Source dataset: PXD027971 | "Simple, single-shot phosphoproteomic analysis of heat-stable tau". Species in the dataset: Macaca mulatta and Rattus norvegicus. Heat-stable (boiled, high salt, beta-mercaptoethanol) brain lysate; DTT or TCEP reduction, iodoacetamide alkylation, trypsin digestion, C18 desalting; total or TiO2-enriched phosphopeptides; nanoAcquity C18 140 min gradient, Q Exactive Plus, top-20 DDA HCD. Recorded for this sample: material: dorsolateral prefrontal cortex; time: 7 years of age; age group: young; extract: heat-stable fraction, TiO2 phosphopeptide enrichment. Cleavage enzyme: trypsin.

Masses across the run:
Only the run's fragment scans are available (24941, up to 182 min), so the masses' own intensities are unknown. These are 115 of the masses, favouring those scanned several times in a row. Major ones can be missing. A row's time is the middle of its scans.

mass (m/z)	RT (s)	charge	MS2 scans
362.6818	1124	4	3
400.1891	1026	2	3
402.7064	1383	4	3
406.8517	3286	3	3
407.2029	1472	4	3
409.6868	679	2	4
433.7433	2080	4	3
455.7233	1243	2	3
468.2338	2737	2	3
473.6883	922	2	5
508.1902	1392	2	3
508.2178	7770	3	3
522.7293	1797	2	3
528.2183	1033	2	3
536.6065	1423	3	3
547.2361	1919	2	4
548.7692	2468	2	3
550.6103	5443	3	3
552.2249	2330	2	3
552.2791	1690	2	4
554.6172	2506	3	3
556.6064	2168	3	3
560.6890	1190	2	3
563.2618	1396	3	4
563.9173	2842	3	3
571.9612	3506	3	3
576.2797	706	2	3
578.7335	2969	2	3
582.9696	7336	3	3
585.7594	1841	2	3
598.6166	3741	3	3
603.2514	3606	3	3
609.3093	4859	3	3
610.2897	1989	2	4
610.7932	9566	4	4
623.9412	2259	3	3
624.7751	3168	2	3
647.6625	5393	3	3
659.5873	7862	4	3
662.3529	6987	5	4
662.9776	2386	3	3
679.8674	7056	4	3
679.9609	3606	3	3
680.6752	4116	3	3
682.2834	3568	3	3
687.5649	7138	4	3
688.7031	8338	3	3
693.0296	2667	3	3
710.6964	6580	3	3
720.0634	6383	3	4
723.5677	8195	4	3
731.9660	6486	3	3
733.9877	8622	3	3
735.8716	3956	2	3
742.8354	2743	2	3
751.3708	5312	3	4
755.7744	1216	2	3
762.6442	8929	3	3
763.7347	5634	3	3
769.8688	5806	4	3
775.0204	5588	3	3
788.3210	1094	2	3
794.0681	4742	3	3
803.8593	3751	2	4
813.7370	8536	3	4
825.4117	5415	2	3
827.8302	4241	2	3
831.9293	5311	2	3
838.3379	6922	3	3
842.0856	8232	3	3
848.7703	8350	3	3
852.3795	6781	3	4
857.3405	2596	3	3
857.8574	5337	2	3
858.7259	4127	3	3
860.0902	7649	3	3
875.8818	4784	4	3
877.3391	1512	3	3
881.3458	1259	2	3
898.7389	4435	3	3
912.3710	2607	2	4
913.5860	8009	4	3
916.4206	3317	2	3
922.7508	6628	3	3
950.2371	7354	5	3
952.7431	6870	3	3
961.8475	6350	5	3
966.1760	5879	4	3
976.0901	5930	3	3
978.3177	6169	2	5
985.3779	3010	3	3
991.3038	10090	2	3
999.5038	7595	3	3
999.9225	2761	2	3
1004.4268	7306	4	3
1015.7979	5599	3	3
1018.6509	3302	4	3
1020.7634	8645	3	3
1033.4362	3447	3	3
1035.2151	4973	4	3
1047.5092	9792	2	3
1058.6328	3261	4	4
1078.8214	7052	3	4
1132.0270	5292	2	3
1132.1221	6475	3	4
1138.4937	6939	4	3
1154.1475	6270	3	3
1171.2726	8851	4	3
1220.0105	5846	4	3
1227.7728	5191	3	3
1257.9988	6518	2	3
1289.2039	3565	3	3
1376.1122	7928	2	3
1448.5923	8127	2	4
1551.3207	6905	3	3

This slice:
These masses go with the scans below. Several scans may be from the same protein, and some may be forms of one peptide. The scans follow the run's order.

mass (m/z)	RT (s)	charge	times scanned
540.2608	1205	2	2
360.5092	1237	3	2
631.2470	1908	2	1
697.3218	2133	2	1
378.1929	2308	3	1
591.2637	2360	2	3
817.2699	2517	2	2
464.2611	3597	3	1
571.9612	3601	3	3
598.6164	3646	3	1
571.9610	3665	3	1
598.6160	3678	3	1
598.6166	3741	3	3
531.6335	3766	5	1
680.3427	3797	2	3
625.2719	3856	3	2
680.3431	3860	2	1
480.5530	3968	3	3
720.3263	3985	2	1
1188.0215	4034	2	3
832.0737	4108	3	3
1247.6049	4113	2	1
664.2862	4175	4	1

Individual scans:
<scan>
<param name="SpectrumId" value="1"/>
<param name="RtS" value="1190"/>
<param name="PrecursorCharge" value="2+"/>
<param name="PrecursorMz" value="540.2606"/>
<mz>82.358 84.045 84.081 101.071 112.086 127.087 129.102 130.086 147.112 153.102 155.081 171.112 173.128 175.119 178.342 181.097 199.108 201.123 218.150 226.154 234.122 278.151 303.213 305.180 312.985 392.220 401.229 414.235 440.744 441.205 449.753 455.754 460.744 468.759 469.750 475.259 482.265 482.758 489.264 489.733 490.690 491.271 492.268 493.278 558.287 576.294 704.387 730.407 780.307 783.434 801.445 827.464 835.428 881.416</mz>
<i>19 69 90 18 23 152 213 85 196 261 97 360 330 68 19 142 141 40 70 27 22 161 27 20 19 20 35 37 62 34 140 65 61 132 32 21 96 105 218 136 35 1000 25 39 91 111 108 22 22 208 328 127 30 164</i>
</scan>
Ions assigned: y1 +K at 147.112, y2 +A at 218.150, y3 +S at 305.180, y4 +S at 392.220, y5 +P at 489.264, y6 +S at 576.294, y7 +K at 704.387, y8 +P at 801.445, y8(2+) at 401.229, y9(2+) +P at 449.753, y1-H2O at 129.102, y1-NH3 at 130.086, y2-NH3 at 201.123, y6-H2O at 558.287, y8-H2O at 783.434, y9-H2O(2+) at 440.744, b2-H3PO4 at 181.097, b3-H3PO4 at 278.151, b5-H3PO4 at 493.278, b9-H3PO4 at 835.428, prec-H3PO4(2+) at 491.271, int. PK at 226.154, imm. K-NH3 at 84.081
First choice: T[Phospho]PPKSPSSAK - 0.95

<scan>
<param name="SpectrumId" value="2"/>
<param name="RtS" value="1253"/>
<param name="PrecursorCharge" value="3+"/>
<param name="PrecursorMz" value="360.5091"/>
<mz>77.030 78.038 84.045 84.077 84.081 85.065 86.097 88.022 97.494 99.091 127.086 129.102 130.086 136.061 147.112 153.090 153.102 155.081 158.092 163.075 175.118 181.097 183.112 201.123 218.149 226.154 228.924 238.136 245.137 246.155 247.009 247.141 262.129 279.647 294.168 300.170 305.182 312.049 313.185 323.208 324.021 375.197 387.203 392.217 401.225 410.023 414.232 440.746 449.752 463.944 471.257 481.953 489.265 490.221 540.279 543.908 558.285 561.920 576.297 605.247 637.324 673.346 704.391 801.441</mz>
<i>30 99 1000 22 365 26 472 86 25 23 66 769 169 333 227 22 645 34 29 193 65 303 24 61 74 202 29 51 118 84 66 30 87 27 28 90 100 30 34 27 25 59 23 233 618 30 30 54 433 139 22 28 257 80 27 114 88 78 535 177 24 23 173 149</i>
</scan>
Same neutral mass as scan 1, in a different charge state. The peaks in common include that scan's y3, y4, y5, y6, y7, y8, y8(2+) and y9(2+).
Ions assigned: y1 +K at 147.112, y2 +A at 218.149, y3 +S at 305.182, y4 +S at 392.217, y5 +P at 489.265, y5(2+) at 245.137, y6 +S at 576.297, y7 +K at 704.391, y8 +P at 801.441, y8(2+) at 401.225, y9(2+) +P at 449.752, y9(3+) at 300.170, y1-H2O at 129.102, y1-NH3 at 130.086, y2-NH3 at 201.123, y5-H2O at 471.257, y6-H2O at 558.285, y6-H2O(2+) at 279.647, y9-H2O(2+) at 440.746, b2-H3PO4 at 181.097, b5-H3PO4(2+) at 247.141, int. PKS at 313.185, int. PPK at 323.208, imm. K-NH3 at 84.081
First choice: T[Phospho]PPKSPSSAK - 0.99

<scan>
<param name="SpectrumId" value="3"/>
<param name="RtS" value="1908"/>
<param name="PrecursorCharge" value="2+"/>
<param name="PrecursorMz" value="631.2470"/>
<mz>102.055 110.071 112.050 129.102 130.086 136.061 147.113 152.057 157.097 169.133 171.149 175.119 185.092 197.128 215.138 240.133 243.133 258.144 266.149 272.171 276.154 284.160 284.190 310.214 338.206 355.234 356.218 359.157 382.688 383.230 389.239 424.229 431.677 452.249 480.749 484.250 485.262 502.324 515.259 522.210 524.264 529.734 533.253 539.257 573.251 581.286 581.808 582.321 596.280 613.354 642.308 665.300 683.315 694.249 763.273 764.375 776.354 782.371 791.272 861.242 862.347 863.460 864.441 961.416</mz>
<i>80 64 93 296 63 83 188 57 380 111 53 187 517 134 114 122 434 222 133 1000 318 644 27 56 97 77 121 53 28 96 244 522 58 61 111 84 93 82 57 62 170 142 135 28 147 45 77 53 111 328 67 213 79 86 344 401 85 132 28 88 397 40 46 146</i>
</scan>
Ions assigned: y1 +R at 175.119, y2 +P at 272.171, b2 +SP at 185.092, b3 +V at 284.160, b4 +V at 383.230, b7 +SGD at 642.308, y4-H3PO4 at 522.210, y6-H3PO4 at 694.249, b3-H2O at 266.149, b5-H2O at 452.249, a2 at 157.097, a4 at 355.234, int. VSGD at 359.157
First choice: SPVVSGDT[Phospho]S[Phospho]PR - 0.85 / SPVVS[Phospho]GDTS[Phospho]PR - 0.10

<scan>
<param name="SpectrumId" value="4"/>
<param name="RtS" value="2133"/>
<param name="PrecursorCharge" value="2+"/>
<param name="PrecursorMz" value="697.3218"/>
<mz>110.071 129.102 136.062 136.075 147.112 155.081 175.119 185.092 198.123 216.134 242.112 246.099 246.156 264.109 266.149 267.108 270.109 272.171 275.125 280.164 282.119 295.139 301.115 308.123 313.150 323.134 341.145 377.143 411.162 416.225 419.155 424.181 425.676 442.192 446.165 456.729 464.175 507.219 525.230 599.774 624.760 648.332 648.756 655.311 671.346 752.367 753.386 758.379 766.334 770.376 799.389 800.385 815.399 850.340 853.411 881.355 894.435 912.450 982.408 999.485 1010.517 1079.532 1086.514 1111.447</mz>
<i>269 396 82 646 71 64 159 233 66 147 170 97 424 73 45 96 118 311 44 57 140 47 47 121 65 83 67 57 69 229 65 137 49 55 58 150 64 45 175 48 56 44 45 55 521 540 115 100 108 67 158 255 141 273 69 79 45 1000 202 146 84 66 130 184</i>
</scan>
Ions assigned: y1 +R at 175.119, y4 +PGS at 416.225, y7 +PGT at 671.346, y8 +S at 758.379, y9 +G at 815.399, y10 +P at 912.450, y10(2+) at 456.729, y11 +S at 999.485, y12 +S at 1086.514, b3 +SGY at 308.123, y10-H2O at 894.435, b4-H2O at 377.143, b5-H2O at 464.175, int. SPG at 242.112, int. GTPG at 313.150, imm. Y at 136.075
First choice: SGYSSPGSPGTPGSR - 0.99

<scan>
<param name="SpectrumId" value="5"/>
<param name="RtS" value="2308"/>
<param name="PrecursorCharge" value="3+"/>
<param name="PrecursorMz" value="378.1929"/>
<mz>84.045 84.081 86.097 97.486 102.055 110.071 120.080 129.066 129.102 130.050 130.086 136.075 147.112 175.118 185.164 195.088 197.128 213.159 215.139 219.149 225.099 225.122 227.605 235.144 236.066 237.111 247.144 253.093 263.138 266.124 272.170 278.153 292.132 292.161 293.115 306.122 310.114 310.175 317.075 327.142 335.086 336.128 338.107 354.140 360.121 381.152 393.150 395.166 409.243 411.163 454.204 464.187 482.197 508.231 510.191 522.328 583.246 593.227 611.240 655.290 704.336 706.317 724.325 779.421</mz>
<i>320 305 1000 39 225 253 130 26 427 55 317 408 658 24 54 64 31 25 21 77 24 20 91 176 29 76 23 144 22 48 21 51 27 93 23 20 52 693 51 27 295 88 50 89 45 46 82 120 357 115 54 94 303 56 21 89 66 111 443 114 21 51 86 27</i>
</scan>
Ions assigned: y1 +K at 147.112, y2 +Y at 310.175, y3 +V at 409.243, y4 +I at 522.328, y7 +GAE at 779.421, b3 +TDH at 354.140, b4 +G at 411.163, b5 +A at 482.197, b6 +E at 611.240, b6(2+) at 306.122, b7 +I at 724.325, y1-H2O at 129.102, y1-NH3 at 130.086, b3-H2O at 336.128, b4-H2O at 393.150, b5-H2O at 464.187, b6-H2O at 593.227, b7-H2O at 706.317, a5 at 454.204, a6 at 583.246, int. GA at 129.066, int. IV-CO at 185.164, int. HG at 195.088, int. IV at 213.159, int. DH-CO at 225.099, int. VY-CO at 235.144, int. DH at 253.093, int. VY at 263.138, int. HGA at 266.124, int. DHG at 310.114, int. DHGA at 381.152, int. HGAE at 395.166, imm. E-H2O at 84.045, imm. K-NH3 at 84.081, imm. L/I at 86.097, imm. E at 102.055, imm. H at 110.071, imm. Y at 136.075
First choice: TDHGAEIVYK - 0.99

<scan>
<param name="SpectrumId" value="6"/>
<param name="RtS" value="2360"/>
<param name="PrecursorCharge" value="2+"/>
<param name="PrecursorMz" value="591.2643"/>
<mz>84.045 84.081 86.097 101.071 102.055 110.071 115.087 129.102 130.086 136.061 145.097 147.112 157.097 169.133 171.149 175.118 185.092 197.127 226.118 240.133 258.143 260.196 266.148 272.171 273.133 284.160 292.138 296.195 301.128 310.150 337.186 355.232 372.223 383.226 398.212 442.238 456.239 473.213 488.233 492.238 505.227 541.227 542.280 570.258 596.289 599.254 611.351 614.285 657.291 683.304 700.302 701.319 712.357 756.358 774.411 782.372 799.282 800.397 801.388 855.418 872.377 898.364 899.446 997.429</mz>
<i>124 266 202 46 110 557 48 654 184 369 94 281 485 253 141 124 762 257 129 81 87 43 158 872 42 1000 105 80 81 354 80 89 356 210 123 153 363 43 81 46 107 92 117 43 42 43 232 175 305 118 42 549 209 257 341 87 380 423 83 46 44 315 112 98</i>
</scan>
Against scan 3, the neutral mass is about 79.97 Da lighter. Shared peaks include scan 3's b2, b3, b4, y1 and y2.
Ions assigned: y1 +R at 175.118, y2 +P at 272.171, y8 at 898.364, y9 +V at 997.429, b2 +SP at 185.092, b3 +V at 284.160, b4 +V at 383.226, y4-H3PO4 at 442.238, y6-H3PO4 at 614.285, y7-H3PO4 at 701.319, y8-H3PO4 at 800.397, y9-H3PO4 at 899.446, b3-H2O at 266.148, a2 at 157.097, a4 at 355.232, prec-H3PO4(2+) at 542.280, int. PV-CO at 169.133, int. PV at 197.127, int. PVV at 296.195
First choice: SPVVSGDTS[Phospho]PR - 0.90 / SPVVSGDT[Phospho]SPR - 0.10

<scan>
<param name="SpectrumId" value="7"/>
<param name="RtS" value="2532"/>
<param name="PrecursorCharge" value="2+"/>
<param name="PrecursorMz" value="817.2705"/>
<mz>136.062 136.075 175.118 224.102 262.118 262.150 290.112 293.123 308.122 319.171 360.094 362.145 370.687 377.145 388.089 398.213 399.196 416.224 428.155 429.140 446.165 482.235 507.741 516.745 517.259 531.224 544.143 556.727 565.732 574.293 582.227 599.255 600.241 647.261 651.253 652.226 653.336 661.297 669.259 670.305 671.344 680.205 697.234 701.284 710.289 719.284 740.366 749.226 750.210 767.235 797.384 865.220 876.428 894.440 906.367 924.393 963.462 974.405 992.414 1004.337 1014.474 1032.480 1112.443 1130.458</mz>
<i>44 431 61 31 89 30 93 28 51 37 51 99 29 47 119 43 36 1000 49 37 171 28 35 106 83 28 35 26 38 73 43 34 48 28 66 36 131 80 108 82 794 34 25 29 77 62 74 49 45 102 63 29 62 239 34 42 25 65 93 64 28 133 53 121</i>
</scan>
Against scan 4, the neutral mass is about 239.90 Da heavier. Recurring here: scan 4's b3, y1, y4 and y7.
Ions assigned: y1 +R at 175.118, y2 +S at 262.150, y3 +G at 319.171, y4 +P at 416.224, y6 +GT at 574.293, y7 +P at 671.344, y10 +PGS[Phospho] at 992.414, b3 +SGY at 308.122, y4-H2O at 398.213, y4-NH3 at 399.196, y7-H2O at 653.336, y8-H3PO4 at 740.366, y8-H3PO4(2+) at 370.687, y9-H3PO4 at 797.384, y10-H3PO4 at 894.440, y10-H2O at 974.405, y11-H3PO4(2+) at 531.224, b3-H2O at 290.112, b4-H3PO4 at 377.145, b5-H3PO4 at 544.143, b8-H3PO4 at 865.220, int. GYS[Phospho] at 388.089, imm. Y at 136.075
First choice: SGYS[Phospho]S[Phospho]PGS[Phospho]PGTPGSR - 0.75 / S[Phospho]GYSS[Phospho]PGS[Phospho]PGTPGSR - 0.25

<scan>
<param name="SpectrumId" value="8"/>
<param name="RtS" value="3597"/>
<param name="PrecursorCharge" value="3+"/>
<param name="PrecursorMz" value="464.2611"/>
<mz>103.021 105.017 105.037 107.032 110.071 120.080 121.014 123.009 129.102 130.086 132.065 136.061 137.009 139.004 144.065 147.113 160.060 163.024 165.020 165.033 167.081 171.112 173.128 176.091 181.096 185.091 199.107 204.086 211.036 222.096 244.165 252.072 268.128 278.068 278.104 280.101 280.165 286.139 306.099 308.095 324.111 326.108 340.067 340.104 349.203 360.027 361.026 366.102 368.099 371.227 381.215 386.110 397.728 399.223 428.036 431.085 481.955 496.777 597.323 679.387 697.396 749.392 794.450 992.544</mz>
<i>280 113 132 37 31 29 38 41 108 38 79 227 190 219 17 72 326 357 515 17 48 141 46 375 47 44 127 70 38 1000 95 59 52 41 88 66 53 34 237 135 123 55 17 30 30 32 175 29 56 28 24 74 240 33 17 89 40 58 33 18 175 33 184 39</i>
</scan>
Ions assigned: y1 +K at 147.113, y2 +P at 244.165, y6 at 697.396, y6(2+) at 349.203, y7 +P at 794.450, y7(2+) at 397.728, y9 +PT at 992.544, y9(2+) at 496.777, b2 +TP at 199.107, b3 +S at 286.139, b4 +L at 399.223, b6 +PT at 597.323, y1-H2O at 129.102, y1-NH3 at 130.086, y6-H2O at 679.387, b2-H2O at 181.096, b3-H2O at 268.128, b4-H2O at 381.215, a2 at 171.112, a4 at 371.227
First choice: TPSLPTPPAREPK - 0.99

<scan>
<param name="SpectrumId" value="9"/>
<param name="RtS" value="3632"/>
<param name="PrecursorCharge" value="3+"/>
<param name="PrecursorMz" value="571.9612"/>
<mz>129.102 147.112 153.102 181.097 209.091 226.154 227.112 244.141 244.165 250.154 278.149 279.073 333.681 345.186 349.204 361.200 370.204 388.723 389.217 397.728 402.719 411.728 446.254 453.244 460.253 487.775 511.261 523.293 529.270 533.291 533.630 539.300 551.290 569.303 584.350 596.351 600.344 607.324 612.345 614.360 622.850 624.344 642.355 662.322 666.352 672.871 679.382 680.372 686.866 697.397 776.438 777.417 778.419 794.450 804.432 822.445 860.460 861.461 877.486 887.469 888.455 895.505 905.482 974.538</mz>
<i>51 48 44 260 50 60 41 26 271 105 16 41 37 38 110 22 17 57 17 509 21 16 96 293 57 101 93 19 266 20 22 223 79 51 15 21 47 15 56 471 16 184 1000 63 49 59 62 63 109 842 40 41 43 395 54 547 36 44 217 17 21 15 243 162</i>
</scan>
Against scan 8, the neutral mass is about 323.10 Da heavier. Shared peaks include scan 8's y1, y2, y6, y6(2+), y7 and y7(2+).
Ions assigned: y1 +K at 147.112, y2 +P at 244.165, y5 +ARE at 600.344, y6 +P at 697.397, y6(2+) at 349.204, y7 +P at 794.450, y7(2+) at 397.728, b2 +SR at 244.141, b3 +T at 345.186, b5 +PS at 529.270, b6 +L at 642.355, b7(2+) +P at 370.204, y1-H2O at 129.102, y2-H2O at 226.154, y6-H2O at 679.382, y6-NH3 at 680.372, y7-H2O at 776.438, y7-NH3 at 777.417, y7-H2O(2+) at 388.723, y7-NH3(2+) at 389.217, y8-H3PO4 at 877.486, y9-H3PO4 at 974.538, y9-H3PO4(2+) at 487.775, b2-NH3 at 227.112, b5-H2O at 511.261, b6-H2O at 624.344, b7-H2O(2+) at 361.200, b8-H3PO4 at 822.445, b8-H3PO4(2+) at 411.728, b9-H3PO4(2+) at 460.253, b13-H3PO4(2+) at 686.866, a6 at 614.360, prec-H3PO4(3+) at 539.300, int. PT[Phospho] at 279.073, int. PPARE at 551.290
First choice: SRTPSLPT[Phospho]PPAREPK - 0.99

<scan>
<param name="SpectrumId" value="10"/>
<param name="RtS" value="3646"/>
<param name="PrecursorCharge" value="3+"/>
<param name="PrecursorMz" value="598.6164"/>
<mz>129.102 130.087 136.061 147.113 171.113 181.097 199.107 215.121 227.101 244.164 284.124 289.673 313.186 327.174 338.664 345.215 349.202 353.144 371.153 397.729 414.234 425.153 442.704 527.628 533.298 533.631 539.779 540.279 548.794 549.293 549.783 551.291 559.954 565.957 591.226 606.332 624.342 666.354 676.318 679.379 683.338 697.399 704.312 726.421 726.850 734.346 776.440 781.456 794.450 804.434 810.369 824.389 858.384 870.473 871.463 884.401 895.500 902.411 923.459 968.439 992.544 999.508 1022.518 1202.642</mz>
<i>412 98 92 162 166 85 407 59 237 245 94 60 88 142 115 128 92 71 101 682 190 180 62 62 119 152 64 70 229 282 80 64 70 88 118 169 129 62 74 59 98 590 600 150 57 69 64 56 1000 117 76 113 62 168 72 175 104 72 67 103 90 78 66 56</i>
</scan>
Ions assigned: y1 +K at 147.113, y2 +P at 244.164, y6 at 697.399, y6(2+) at 349.202, y7 +P at 794.450, y7(2+) at 397.729, y8 +T at 895.500, y9 +P at 992.544, b3 +S[Phospho]RT at 425.153, y1-H2O at 129.102, y1-NH3 at 130.087, y7-H2O at 776.440, b3-H3PO4 at 327.174, b5-H3PO4 at 591.226, b6-H3PO4 at 704.312, b8-H3PO4 at 902.411, b13-H3PO4(2+) at 726.850, prec-H3PO4(3+) at 565.957, int. TP-CO at 171.113, int. TP-H2O at 181.097, int. TP at 199.107, int. EP at 227.101, int. PPARE at 551.291
First choice: S[Phospho]RTPS[Phospho]LPTPPAREPK - 0.50 / SRT[Phospho]PS[Phospho]LPTPPAREPK - 0.45

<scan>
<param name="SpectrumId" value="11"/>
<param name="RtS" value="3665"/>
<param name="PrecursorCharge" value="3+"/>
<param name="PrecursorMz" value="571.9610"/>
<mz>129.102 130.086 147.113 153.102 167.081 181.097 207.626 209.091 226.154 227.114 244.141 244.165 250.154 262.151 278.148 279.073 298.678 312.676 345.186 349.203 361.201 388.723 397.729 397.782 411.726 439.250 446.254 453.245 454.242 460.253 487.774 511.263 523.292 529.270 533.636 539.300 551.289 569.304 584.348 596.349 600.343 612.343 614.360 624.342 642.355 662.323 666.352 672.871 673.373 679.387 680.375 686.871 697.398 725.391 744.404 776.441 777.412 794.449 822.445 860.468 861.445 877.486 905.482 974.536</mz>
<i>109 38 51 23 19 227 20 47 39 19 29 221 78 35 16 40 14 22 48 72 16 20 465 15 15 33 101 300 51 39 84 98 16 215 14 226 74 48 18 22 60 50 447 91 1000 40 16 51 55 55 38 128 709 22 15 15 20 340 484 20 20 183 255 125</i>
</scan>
The same precursor as scan 9. The peaks in common include that scan's b6, y1, y2, y5, y6, y6(2+), y7 and y7(2+).
Ions assigned: y1 +K at 147.113, y2 +P at 244.165, y5 +ARE at 600.343, y6 +P at 697.398, y6(2+) at 349.203, y7 +P at 794.449, y7(2+) at 397.729, b2 +SR at 244.141, b3 +T at 345.186, b5 +PS at 529.270, b6 +L at 642.355, y1-H2O at 129.102, y1-NH3 at 130.086, y2-H2O at 226.154, y6-H2O at 679.387, y6-NH3 at 680.375, y7-H2O at 776.441, y7-H2O(2+) at 388.723, y8-H3PO4 at 877.486, y8-H3PO4(2+) at 439.250, y9-H3PO4 at 974.536, y9-H3PO4(2+) at 487.774, b2-NH3 at 227.114, b5-H2O at 511.263, b6-H2O at 624.342, b6-H2O(2+) at 312.676, b7-H2O(2+) at 361.201, b8-H3PO4 at 822.445, b8-H3PO4(2+) at 411.726, b9-H3PO4(2+) at 460.253, b12-H2O(2+) at 662.323, b13-H3PO4(2+) at 686.871, a6 at 614.360, prec-H3PO4(3+) at 539.300, int. PT[Phospho] at 279.073, int. PARE at 454.242, int. PPARE at 551.289
First choice: SRTPSLPT[Phospho]PPAREPK - 0.99

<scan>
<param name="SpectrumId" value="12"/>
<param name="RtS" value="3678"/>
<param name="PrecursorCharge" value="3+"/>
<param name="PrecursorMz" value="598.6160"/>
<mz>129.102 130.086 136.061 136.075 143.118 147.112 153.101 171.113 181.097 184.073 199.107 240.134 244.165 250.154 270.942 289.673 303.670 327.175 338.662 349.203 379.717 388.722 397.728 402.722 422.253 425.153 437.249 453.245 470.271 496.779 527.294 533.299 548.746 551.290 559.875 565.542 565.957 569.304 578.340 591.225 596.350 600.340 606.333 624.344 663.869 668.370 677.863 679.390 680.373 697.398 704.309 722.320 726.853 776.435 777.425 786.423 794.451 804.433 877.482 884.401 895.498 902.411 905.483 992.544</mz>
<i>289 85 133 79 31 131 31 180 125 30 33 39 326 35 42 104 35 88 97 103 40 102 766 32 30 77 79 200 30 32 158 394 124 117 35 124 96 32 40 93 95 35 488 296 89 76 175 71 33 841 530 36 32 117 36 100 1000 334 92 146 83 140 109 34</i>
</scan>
Compared with scan 9, this peptide measures about 79.96 Da heavier. Recurring here: scan 9's y1, y2, y5, y6, y6(2+), y7 and y7(2+). Moved by the same mass: scan 9's b3 to 425.153.
Ions assigned: y1 +K at 147.112, y2 +P at 244.165, y5 +ARE at 600.340, y6 +P at 697.398, y6(2+) at 349.203, y7 +P at 794.451, y7(2+) at 397.728, y8 +T at 895.498, y9 +P at 992.544, y9(2+) at 496.779, b3 +S[Phospho]RT at 425.153, y1-H2O at 129.102, y1-NH3 at 130.086, y6-H2O at 679.390, y6-NH3 at 680.373, y7-H2O at 776.435, y7-NH3 at 777.425, y7-H2O(2+) at 388.722, y8-H2O at 877.482, b3-H3PO4 at 327.175, b5-H3PO4 at 591.225, b6-H3PO4 at 704.309, b8-H3PO4 at 902.411, b13-H3PO4(2+) at 726.853, prec-H3PO4(3+) at 565.957, int. TP-CO at 171.113, int. TP-H2O at 181.097, int. TP at 199.107, int. PPAR at 422.253, int. PPARE at 551.290
First choice: S[Phospho]RTPS[Phospho]LPTPPAREPK - 0.85 / SRT[Phospho]PS[Phospho]LPTPPAREPK - 0.10

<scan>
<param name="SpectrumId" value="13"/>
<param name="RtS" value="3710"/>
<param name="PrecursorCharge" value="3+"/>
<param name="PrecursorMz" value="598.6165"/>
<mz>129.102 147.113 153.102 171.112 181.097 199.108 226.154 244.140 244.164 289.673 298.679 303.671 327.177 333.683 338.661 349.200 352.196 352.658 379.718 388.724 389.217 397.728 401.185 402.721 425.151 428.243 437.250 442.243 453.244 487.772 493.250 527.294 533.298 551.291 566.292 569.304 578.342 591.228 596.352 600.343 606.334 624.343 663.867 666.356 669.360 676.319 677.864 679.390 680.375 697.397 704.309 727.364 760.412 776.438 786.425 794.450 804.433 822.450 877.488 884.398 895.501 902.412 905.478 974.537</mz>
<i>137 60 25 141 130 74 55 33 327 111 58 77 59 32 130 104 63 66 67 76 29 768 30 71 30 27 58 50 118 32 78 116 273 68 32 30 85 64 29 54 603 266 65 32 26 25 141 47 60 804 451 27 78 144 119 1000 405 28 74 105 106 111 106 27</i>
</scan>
Same precursor as scan 12. A modification may sit on another residue here, which would move the fragments between the two sites. Recurring here: scan 12's y1, y2, y5, y6, y6(2+), y7, y7(2+) and y8.
Ions assigned: y1 +K at 147.113, y2 +P at 244.164, y5 +ARE at 600.343, y6 +P at 697.397, y6(2+) at 349.200, y7 +P at 794.450, y7(2+) at 397.728, y8 +T at 895.501, b2 +SR at 244.140, b3 +T[Phospho] at 425.151, y1-H2O at 129.102, y2-H2O at 226.154, y6-H2O at 679.390, y6-NH3 at 680.375, y7-H2O at 776.438, y7-H2O(2+) at 388.724, y7-NH3(2+) at 389.217, y8-H2O at 877.488, y9-H2O at 974.537, y9-H2O(2+) at 487.772, b3-H3PO4 at 327.177, b5-H3PO4 at 591.228, b6-H3PO4 at 704.309, b6-H3PO4(2+) at 352.658, b7-H3PO4(2+) at 401.185, b8-H3PO4 at 902.412, int. PT-CO at 171.112, int. PT-H2O at 181.097, int. PT at 199.108, int. PPARE at 551.291
First choice: SRT[Phospho]PS[Phospho]LPTPPAREPK - 0.50 / SRT[Phospho]PSLPT[Phospho]PPAREPK - 0.30 / S[Phospho]RTPS[Phospho]LPTPPAREPK - 0.15

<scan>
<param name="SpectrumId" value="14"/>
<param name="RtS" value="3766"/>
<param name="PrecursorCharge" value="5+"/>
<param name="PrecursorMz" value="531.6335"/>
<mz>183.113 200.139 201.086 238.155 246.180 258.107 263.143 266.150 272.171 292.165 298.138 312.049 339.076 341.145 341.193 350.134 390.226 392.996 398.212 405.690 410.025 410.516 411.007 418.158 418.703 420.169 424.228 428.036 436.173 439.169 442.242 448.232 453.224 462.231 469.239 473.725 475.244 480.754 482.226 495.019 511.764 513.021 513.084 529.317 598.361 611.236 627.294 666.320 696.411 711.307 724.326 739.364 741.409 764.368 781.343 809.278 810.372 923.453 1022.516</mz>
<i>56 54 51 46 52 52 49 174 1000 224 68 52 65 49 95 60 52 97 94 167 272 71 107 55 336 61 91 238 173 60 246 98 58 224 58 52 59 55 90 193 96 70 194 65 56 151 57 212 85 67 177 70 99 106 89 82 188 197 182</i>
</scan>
Ions assigned: y2 +PR at 272.171, y3 +S[Phospho] at 439.169, b2 +AK at 200.139, b8 at 810.372, b8(2+) at 405.690, b9 +I at 923.453, b9(2+) at 462.231, b10 +V at 1022.516, b10(2+) at 511.764, y3-H3PO4 at 341.193, y4-H3PO4 at 442.242, b2-NH3 at 183.113, b9-H2O(2+) at 453.224, int. GAE at 258.107
First choice: AKTDHGAEIVYKS[Phospho]PVVS[Phospho]GDTS[Phospho]PR - 0.75 / AKTDHGAEIVY[Phospho]KSPVVS[Phospho]GDTS[Phospho]PR - 0.05

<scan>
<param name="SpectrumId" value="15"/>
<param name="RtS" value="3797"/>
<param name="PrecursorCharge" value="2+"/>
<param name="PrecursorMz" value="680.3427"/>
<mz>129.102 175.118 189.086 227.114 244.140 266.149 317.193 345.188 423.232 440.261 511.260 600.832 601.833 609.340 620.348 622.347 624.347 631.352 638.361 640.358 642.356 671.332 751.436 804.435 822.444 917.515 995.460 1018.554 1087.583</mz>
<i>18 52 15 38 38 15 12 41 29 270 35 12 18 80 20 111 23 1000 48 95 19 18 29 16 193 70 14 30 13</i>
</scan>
Compared with scan 11, the neutral mass is about 354.19 Da lighter. Shared peaks include scan 11's b2 and b3. Moved by the same mass: scan 11's y7 to 440.261 (y4 here).
Ions assigned: y1 +R at 175.118, y4 +PPA at 440.261, y6 +PT at 638.361, b2 +SR at 244.140, b3 +T at 345.188, y4-NH3 at 423.232, y6-H2O at 620.348, y9-H3PO4 at 917.515, b2-NH3 at 227.114, b5-H3PO4 at 511.260, b6-H3PO4 at 624.347, b8-H3PO4 at 822.444, b11-H3PO4 at 1087.583, a3 at 317.193, prec-H3PO4(2+) at 631.352, prec-H2O(2+) at 671.332, int. PPA at 266.149
First choice: SRTPS[Phospho]LPTPPAR - 0.85 / SRTPSLPT[Phospho]PPAR - 0.10

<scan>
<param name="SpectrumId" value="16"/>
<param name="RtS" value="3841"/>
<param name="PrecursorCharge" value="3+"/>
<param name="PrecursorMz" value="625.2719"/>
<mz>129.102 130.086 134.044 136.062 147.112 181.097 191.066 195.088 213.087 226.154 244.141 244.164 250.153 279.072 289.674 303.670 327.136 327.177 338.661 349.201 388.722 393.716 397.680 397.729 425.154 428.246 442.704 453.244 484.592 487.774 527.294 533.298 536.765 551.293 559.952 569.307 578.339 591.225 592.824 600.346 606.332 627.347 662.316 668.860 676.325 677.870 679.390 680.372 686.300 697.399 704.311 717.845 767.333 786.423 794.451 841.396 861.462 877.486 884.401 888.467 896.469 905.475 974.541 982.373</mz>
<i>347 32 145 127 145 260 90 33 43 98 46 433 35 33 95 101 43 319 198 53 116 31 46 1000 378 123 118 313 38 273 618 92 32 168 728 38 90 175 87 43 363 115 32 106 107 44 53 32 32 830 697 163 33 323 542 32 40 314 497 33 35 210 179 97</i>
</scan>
Compared with scan 12, the neutral mass is about 79.97 Da heavier. The peaks in common include scan 12's b3, y1, y2, y5, y6, y6(2+), y7 and y7(2+). Moved by the same mass, divided by the ion's charge: scan 12's y9(2+) to 536.765.
Ions assigned: y1 +K at 147.112, y2 +P at 244.164, y5 +ARE at 600.346, y6 +P at 697.399, y6(2+) at 349.201, y7 +P at 794.451, y7(2+) at 397.729, y9(2+) +PT[Phospho] at 536.765, b2 +SR at 244.141, b3 +T[Phospho] at 425.154, y1-H2O at 129.102, y1-NH3 at 130.086, y2-H2O at 226.154, y6-H2O at 679.390, y6-NH3 at 680.372, y7-H2O(2+) at 388.722, y8-H3PO4 at 877.486, y9-H3PO4 at 974.541, y9-H3PO4(2+) at 487.774, b3-H3PO4 at 327.177, b5-H3PO4 at 591.225, b6-H3PO4 at 704.311, b8-H3PO4 at 982.373, int. T[Phospho]P at 279.072, int. PPARE at 551.293
First choice: SRT[Phospho]PS[Phospho]LPT[Phospho]PPAREPK - 0.95 / S[Phospho]RTPS[Phospho]LPT[Phospho]PPAREPK - 0.05

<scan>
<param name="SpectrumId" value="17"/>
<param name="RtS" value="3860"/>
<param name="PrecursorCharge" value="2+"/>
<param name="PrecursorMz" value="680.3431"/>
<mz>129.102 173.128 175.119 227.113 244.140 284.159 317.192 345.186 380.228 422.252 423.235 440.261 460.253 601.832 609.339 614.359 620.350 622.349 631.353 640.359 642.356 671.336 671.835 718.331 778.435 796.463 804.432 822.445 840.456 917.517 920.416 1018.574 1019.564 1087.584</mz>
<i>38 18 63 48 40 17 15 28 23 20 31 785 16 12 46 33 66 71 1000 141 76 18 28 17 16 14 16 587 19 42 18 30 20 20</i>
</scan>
Same precursor as scan 15. A modification may sit on another residue here, which would move the fragments between the two sites. The peaks in common include that scan's b2, b3, y1 and y4.
Ions assigned: y1 +R at 175.119, y4 +PPA at 440.261, y6 +PT[Phospho] at 718.331, b2 +SR at 244.140, b3 +T at 345.186, b6 +PSL at 642.356, b8 +PT[Phospho] at 920.416, y4-H2O at 422.252, y4-NH3 at 423.235, y6-H3PO4 at 620.350, y9-H3PO4 at 917.517, y10-H3PO4 at 1018.574, b2-NH3 at 227.113, b8-H3PO4 at 822.445, b9-H3PO4(2+) at 460.253, b11-H3PO4 at 1087.584, a3 at 317.192, a6 at 614.359, prec-H3PO4(2+) at 631.353, prec-H2O(2+) at 671.336, prec-H2O(2+)+i at 671.835
First choice: SRTPSLPT[Phospho]PPAR - 0.99

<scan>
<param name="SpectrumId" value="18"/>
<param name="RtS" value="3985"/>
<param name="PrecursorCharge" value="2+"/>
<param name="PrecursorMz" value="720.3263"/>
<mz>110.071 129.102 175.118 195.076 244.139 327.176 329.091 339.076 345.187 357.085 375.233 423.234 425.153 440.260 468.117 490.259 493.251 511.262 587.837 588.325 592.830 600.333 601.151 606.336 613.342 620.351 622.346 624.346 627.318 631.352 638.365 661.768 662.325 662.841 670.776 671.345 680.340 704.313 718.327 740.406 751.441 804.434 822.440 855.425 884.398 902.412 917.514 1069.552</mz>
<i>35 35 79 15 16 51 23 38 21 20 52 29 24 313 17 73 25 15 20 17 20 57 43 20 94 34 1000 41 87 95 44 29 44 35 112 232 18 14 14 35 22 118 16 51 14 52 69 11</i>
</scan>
Against scan 17, the neutral mass is about 79.97 Da heavier. The peaks in common include that scan's b2, y1, y4 and y6. Shifted by that mass: scan 17's b3 to 425.153.
Ions assigned: y1 +R at 175.118, y4 +PPA at 440.260, y6 +PT[Phospho] at 718.327, b2 +SR at 244.139, b3 +T[Phospho] at 425.153, y4-NH3 at 423.234, y6-H3PO4 at 620.351, y9-H3PO4 at 917.514, b3-H3PO4 at 327.176, b5-H3PO4 at 511.262, b6-H3PO4 at 624.346, b6-H2O at 704.313, b8-H3PO4 at 902.412
First choice: SRT[Phospho]PSLPT[Phospho]PPAR - 0.70 / S[Phospho]RTPSLPT[Phospho]PPAR - 0.20 / SRT[Phospho]PS[Phospho]LPTPPAR - 0.05

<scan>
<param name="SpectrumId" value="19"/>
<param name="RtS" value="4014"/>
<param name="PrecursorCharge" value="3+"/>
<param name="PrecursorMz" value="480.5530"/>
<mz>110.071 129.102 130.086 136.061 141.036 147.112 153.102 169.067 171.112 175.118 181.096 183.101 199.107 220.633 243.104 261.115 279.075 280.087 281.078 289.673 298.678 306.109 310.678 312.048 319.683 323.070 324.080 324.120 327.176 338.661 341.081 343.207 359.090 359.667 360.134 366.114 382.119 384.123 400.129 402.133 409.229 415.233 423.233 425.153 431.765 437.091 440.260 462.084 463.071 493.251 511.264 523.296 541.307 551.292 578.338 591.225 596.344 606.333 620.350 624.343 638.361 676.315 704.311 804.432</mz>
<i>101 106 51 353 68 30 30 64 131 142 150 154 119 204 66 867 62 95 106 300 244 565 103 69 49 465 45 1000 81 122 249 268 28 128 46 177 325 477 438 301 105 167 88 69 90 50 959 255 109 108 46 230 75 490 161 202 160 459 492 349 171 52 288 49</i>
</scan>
Ions assigned: y1 +R at 175.118, y3 +PA at 343.207, y4 +P at 440.260, y4(2+) at 220.633, y6(2+) +PT[Phospho] at 359.667, b3 +SRT[Phospho] at 425.153, y4-NH3 at 423.233, y5-H3PO4 at 523.296, y6-H3PO4 at 620.350, y6-H3PO4(2+) at 310.678, b3-H3PO4 at 327.176, b5-H3PO4 at 511.264, b5-H2O at 591.225, b6-H3PO4 at 624.343, b6-H2O at 704.311
First choice: SRT[Phospho]PSLPT[Phospho]PPAR - 0.35 / S[Phospho]RTPSLPT[Phospho]PPAR - 0.30 / S[Phospho]RTPS[Phospho]LPTPPAR - 0.15 / SRT[Phospho]PS[Phospho]LPTPPAR - 0.15

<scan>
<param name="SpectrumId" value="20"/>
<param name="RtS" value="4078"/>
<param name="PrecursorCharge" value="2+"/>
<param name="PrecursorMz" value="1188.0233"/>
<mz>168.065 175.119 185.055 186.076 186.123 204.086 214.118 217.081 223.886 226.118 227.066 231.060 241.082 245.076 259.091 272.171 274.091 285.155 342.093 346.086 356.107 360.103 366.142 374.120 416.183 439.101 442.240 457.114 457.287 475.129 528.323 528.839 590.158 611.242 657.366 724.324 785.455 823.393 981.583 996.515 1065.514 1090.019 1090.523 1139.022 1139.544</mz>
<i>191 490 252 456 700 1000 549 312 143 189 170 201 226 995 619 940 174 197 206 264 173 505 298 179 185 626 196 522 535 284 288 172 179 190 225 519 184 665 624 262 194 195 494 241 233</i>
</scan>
Ions assigned: y1 +R at 175.119, y2 +P at 272.171, b2 +TD at 217.081, b6 at 611.242, b7 +I at 724.324, b8 +V at 823.393, y4-H3PO4 at 442.240, y10-H3PO4 at 996.515, prec-H3PO4(2+) at 1139.022
First choice: TDHGAEIVYKS[Phospho]PVVSGDTS[Phospho]PR - 0.85

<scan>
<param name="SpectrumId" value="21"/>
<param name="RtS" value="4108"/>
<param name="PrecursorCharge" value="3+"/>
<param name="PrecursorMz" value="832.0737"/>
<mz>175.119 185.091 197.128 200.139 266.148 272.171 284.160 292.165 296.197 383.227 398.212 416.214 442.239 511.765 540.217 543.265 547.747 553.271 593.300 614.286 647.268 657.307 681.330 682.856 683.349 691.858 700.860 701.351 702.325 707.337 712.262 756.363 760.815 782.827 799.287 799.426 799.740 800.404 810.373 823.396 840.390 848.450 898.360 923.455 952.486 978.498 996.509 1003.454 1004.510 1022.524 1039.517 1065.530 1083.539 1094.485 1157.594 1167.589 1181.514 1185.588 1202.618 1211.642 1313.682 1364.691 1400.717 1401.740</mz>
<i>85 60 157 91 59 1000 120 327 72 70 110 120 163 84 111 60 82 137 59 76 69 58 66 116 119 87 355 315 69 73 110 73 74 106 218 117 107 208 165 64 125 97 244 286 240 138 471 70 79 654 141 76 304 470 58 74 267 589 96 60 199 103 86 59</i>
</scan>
Against scan 6, the neutral mass is about 1312.69 Da heavier. The peaks in common include scan 6's y1, y2 and y8.
Ions assigned: y1 +R at 175.119, y2 +P at 272.171, y4 +TS[Phospho] at 540.217, y6 +GD at 712.262, y8 +VS at 898.360, y10 +PV at 1094.485, y10(2+) at 547.747, y11 +S at 1181.514, b2 +AK at 200.139, b4 +TD at 416.214, b5 +H at 553.271, b7 +GA at 681.330, b8 +E at 810.373, b9 +I at 923.455, b10 +V at 1022.524, b10(2+) at 511.765, b11 +Y at 1185.588, b11(2+) at 593.300, b12 +K at 1313.682, b13 +S at 1400.717, b13(2+) at 700.860, b16(2+) +PVV at 848.450, y4-H3PO4 at 442.239, y6-H3PO4 at 614.286, y10-H3PO4 at 996.509, y11-H3PO4 at 1083.539, y12-H3PO4 at 1211.642, b3-NH3 at 284.160, b10-H2O at 1004.510, b13-H2O(2+) at 691.858, a11 at 1157.594, int. SP at 185.091, int. PV at 197.128, int. YK at 292.165, int. PVV at 296.197, int. SPVV at 383.227
First choice: AKTDHGAEIVYKSPVVSGDTS[Phospho]PR - 0.95

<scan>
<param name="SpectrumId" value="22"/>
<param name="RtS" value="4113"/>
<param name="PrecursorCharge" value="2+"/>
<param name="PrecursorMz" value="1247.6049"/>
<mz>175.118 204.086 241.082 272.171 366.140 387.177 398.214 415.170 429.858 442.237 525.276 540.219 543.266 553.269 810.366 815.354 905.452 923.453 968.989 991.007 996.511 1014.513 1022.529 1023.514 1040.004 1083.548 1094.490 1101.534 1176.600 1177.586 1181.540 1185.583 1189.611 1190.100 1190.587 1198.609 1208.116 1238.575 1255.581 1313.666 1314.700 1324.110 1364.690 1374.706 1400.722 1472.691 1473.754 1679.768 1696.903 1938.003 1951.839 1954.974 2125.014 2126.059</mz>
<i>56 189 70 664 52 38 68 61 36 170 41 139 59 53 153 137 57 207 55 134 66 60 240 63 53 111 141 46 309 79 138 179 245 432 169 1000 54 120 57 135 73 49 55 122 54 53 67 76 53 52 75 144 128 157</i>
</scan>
Same neutral mass as scan 21, at another charge and at about the same time. The peaks in common include that scan's b10, b11, b12, b13, y1, y2, y4 and y10.
Ions assigned: y1 +R at 175.118, y2 +P at 272.171, y4 +TS[Phospho] at 540.219, y10 at 1094.490, y11 +S at 1181.540, y13 +YK at 1472.691, y19(2+) at 1040.004, b5 at 553.269, b8 +GAE at 810.366, b9 +I at 923.453, b10 +V at 1022.529, b11 +Y at 1185.583, b12 +K at 1313.666, b13 +S at 1400.722, b19 at 1954.974, y4-H3PO4 at 442.237, y10-H3PO4 at 996.511, y11-H3PO4 at 1083.548, y13-H3PO4 at 1374.706, y14-H3PO4 at 1473.754, y19-H3PO4(2+) at 991.007, b9-H2O at 905.452, b19-H2O(2+) at 968.989, b21-H3PO4 at 2125.014, a5 at 525.276, prec-H3PO4(2+) at 1198.609, prec-H2O(2+) at 1238.575
First choice: AKTDHGAEIVYKSPVVSGDTS[Phospho]PR - 0.98

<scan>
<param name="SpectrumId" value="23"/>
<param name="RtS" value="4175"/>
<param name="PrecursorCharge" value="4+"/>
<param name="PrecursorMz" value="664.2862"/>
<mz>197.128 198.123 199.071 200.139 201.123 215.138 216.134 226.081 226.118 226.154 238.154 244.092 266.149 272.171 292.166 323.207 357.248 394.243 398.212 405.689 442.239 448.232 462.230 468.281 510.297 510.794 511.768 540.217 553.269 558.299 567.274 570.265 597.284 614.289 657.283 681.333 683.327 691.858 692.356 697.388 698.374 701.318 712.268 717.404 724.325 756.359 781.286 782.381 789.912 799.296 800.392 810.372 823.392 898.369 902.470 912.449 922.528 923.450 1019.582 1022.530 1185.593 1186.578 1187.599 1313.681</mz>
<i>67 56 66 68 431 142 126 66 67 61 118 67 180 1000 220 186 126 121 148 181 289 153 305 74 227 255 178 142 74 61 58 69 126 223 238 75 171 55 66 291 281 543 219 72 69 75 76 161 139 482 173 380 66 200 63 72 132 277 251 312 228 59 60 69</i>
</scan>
Ions assigned: y2 +PR at 272.171, y4 +TS[Phospho] at 540.217, y6 +GD at 712.268, y7 +S at 799.296, y8 +V at 898.369, b2 +AK at 200.139, b5 +TDH at 553.269, b7 +GA at 681.333, b8 +E at 810.372, b8(2+) at 405.689, b9 +I at 923.450, b9(2+) at 462.230, b10 +V at 1022.530, b10(2+) at 511.768, y4-H3PO4 at 442.239, y6-H3PO4 at 614.289, y7-H3PO4 at 701.318, y7-H2O at 781.286, y8-H3PO4 at 800.392, a8 at 782.381, int. PV at 197.128
First choice: AKTDHGAEIVY[Phospho]KS[Phospho]PVVSGDTS[Phospho]PR - 0.40

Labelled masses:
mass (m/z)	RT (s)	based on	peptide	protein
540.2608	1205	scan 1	T[Phospho]PPKSPSSAK	MAPT
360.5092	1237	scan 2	T[Phospho]PPKSPSSAK	MAPT
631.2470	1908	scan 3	SPVVSGDT[Phospho]S[Phospho]PR (site uncertain)	MAPT
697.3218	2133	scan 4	SGYSSPGSPGTPGSR	MAPT
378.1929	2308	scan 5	TDHGAEIVYK	MAPT
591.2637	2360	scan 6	SPVVSGDTS[Phospho]PR (site uncertain)	MAPT
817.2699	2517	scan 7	SGYS[Phospho]S[Phospho]PGS[Phospho]PGTPGSR (site uncertain)	MAPT
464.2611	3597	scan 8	TPSLPTPPAREPK	MAPT
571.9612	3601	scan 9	SRTPSLPT[Phospho]PPAREPK	MAPT
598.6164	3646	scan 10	S[Phospho]RTPS[Phospho]LPTPPAREPK (site uncertain)	MAPT
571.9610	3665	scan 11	SRTPSLPT[Phospho]PPAREPK	MAPT
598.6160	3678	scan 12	S[Phospho]RTPS[Phospho]LPTPPAREPK (site uncertain)	MAPT
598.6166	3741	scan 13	SRT[Phospho]PS[Phospho]LPTPPAREPK (site uncertain)	MAPT
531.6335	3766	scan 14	AKTDHGAEIVYKS[Phospho]PVVS[Phospho]GDTS[Phospho]PR (uncertain)	MAPT, if the peptide is right
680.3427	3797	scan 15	SRTPS[Phospho]LPTPPAR (site uncertain)	MAPT
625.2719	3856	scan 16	SRT[Phospho]PS[Phospho]LPT[Phospho]PPAREPK (site uncertain)	MAPT
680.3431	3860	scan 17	SRTPSLPT[Phospho]PPAR	MAPT
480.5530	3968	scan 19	SRT[Phospho]PSLPT[Phospho]PPAR (site uncertain)	MAPT
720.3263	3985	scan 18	SRT[Phospho]PSLPT[Phospho]PPAR (site uncertain)	MAPT
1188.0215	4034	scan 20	TDHGAEIVYKS[Phospho]PVVSGDTS[Phospho]PR	MAPT
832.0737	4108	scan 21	AKTDHGAEIVYKSPVVSGDTS[Phospho]PR	MAPT
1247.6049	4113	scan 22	AKTDHGAEIVYKSPVVSGDTS[Phospho]PR	MAPT
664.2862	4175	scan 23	AKTDHGAEIVY[Phospho]KS[Phospho]PVVSGDTS[Phospho]PR (only a guess)	MAPT, if the peptide is right

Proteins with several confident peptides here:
- Scans 1, 2, 3, 4, 5, 6, 7, 8, 9, 10, 11, 12, 13, 15, 16, 17, 18, 19, 20, 21 and 22: 9 peptides of Microtubule-associated protein tau (MAPT, P57786). These scans cover residues 213-242, 249-258 and 402-424 of its 459 residues. Scans 14 and 23 may belong here too.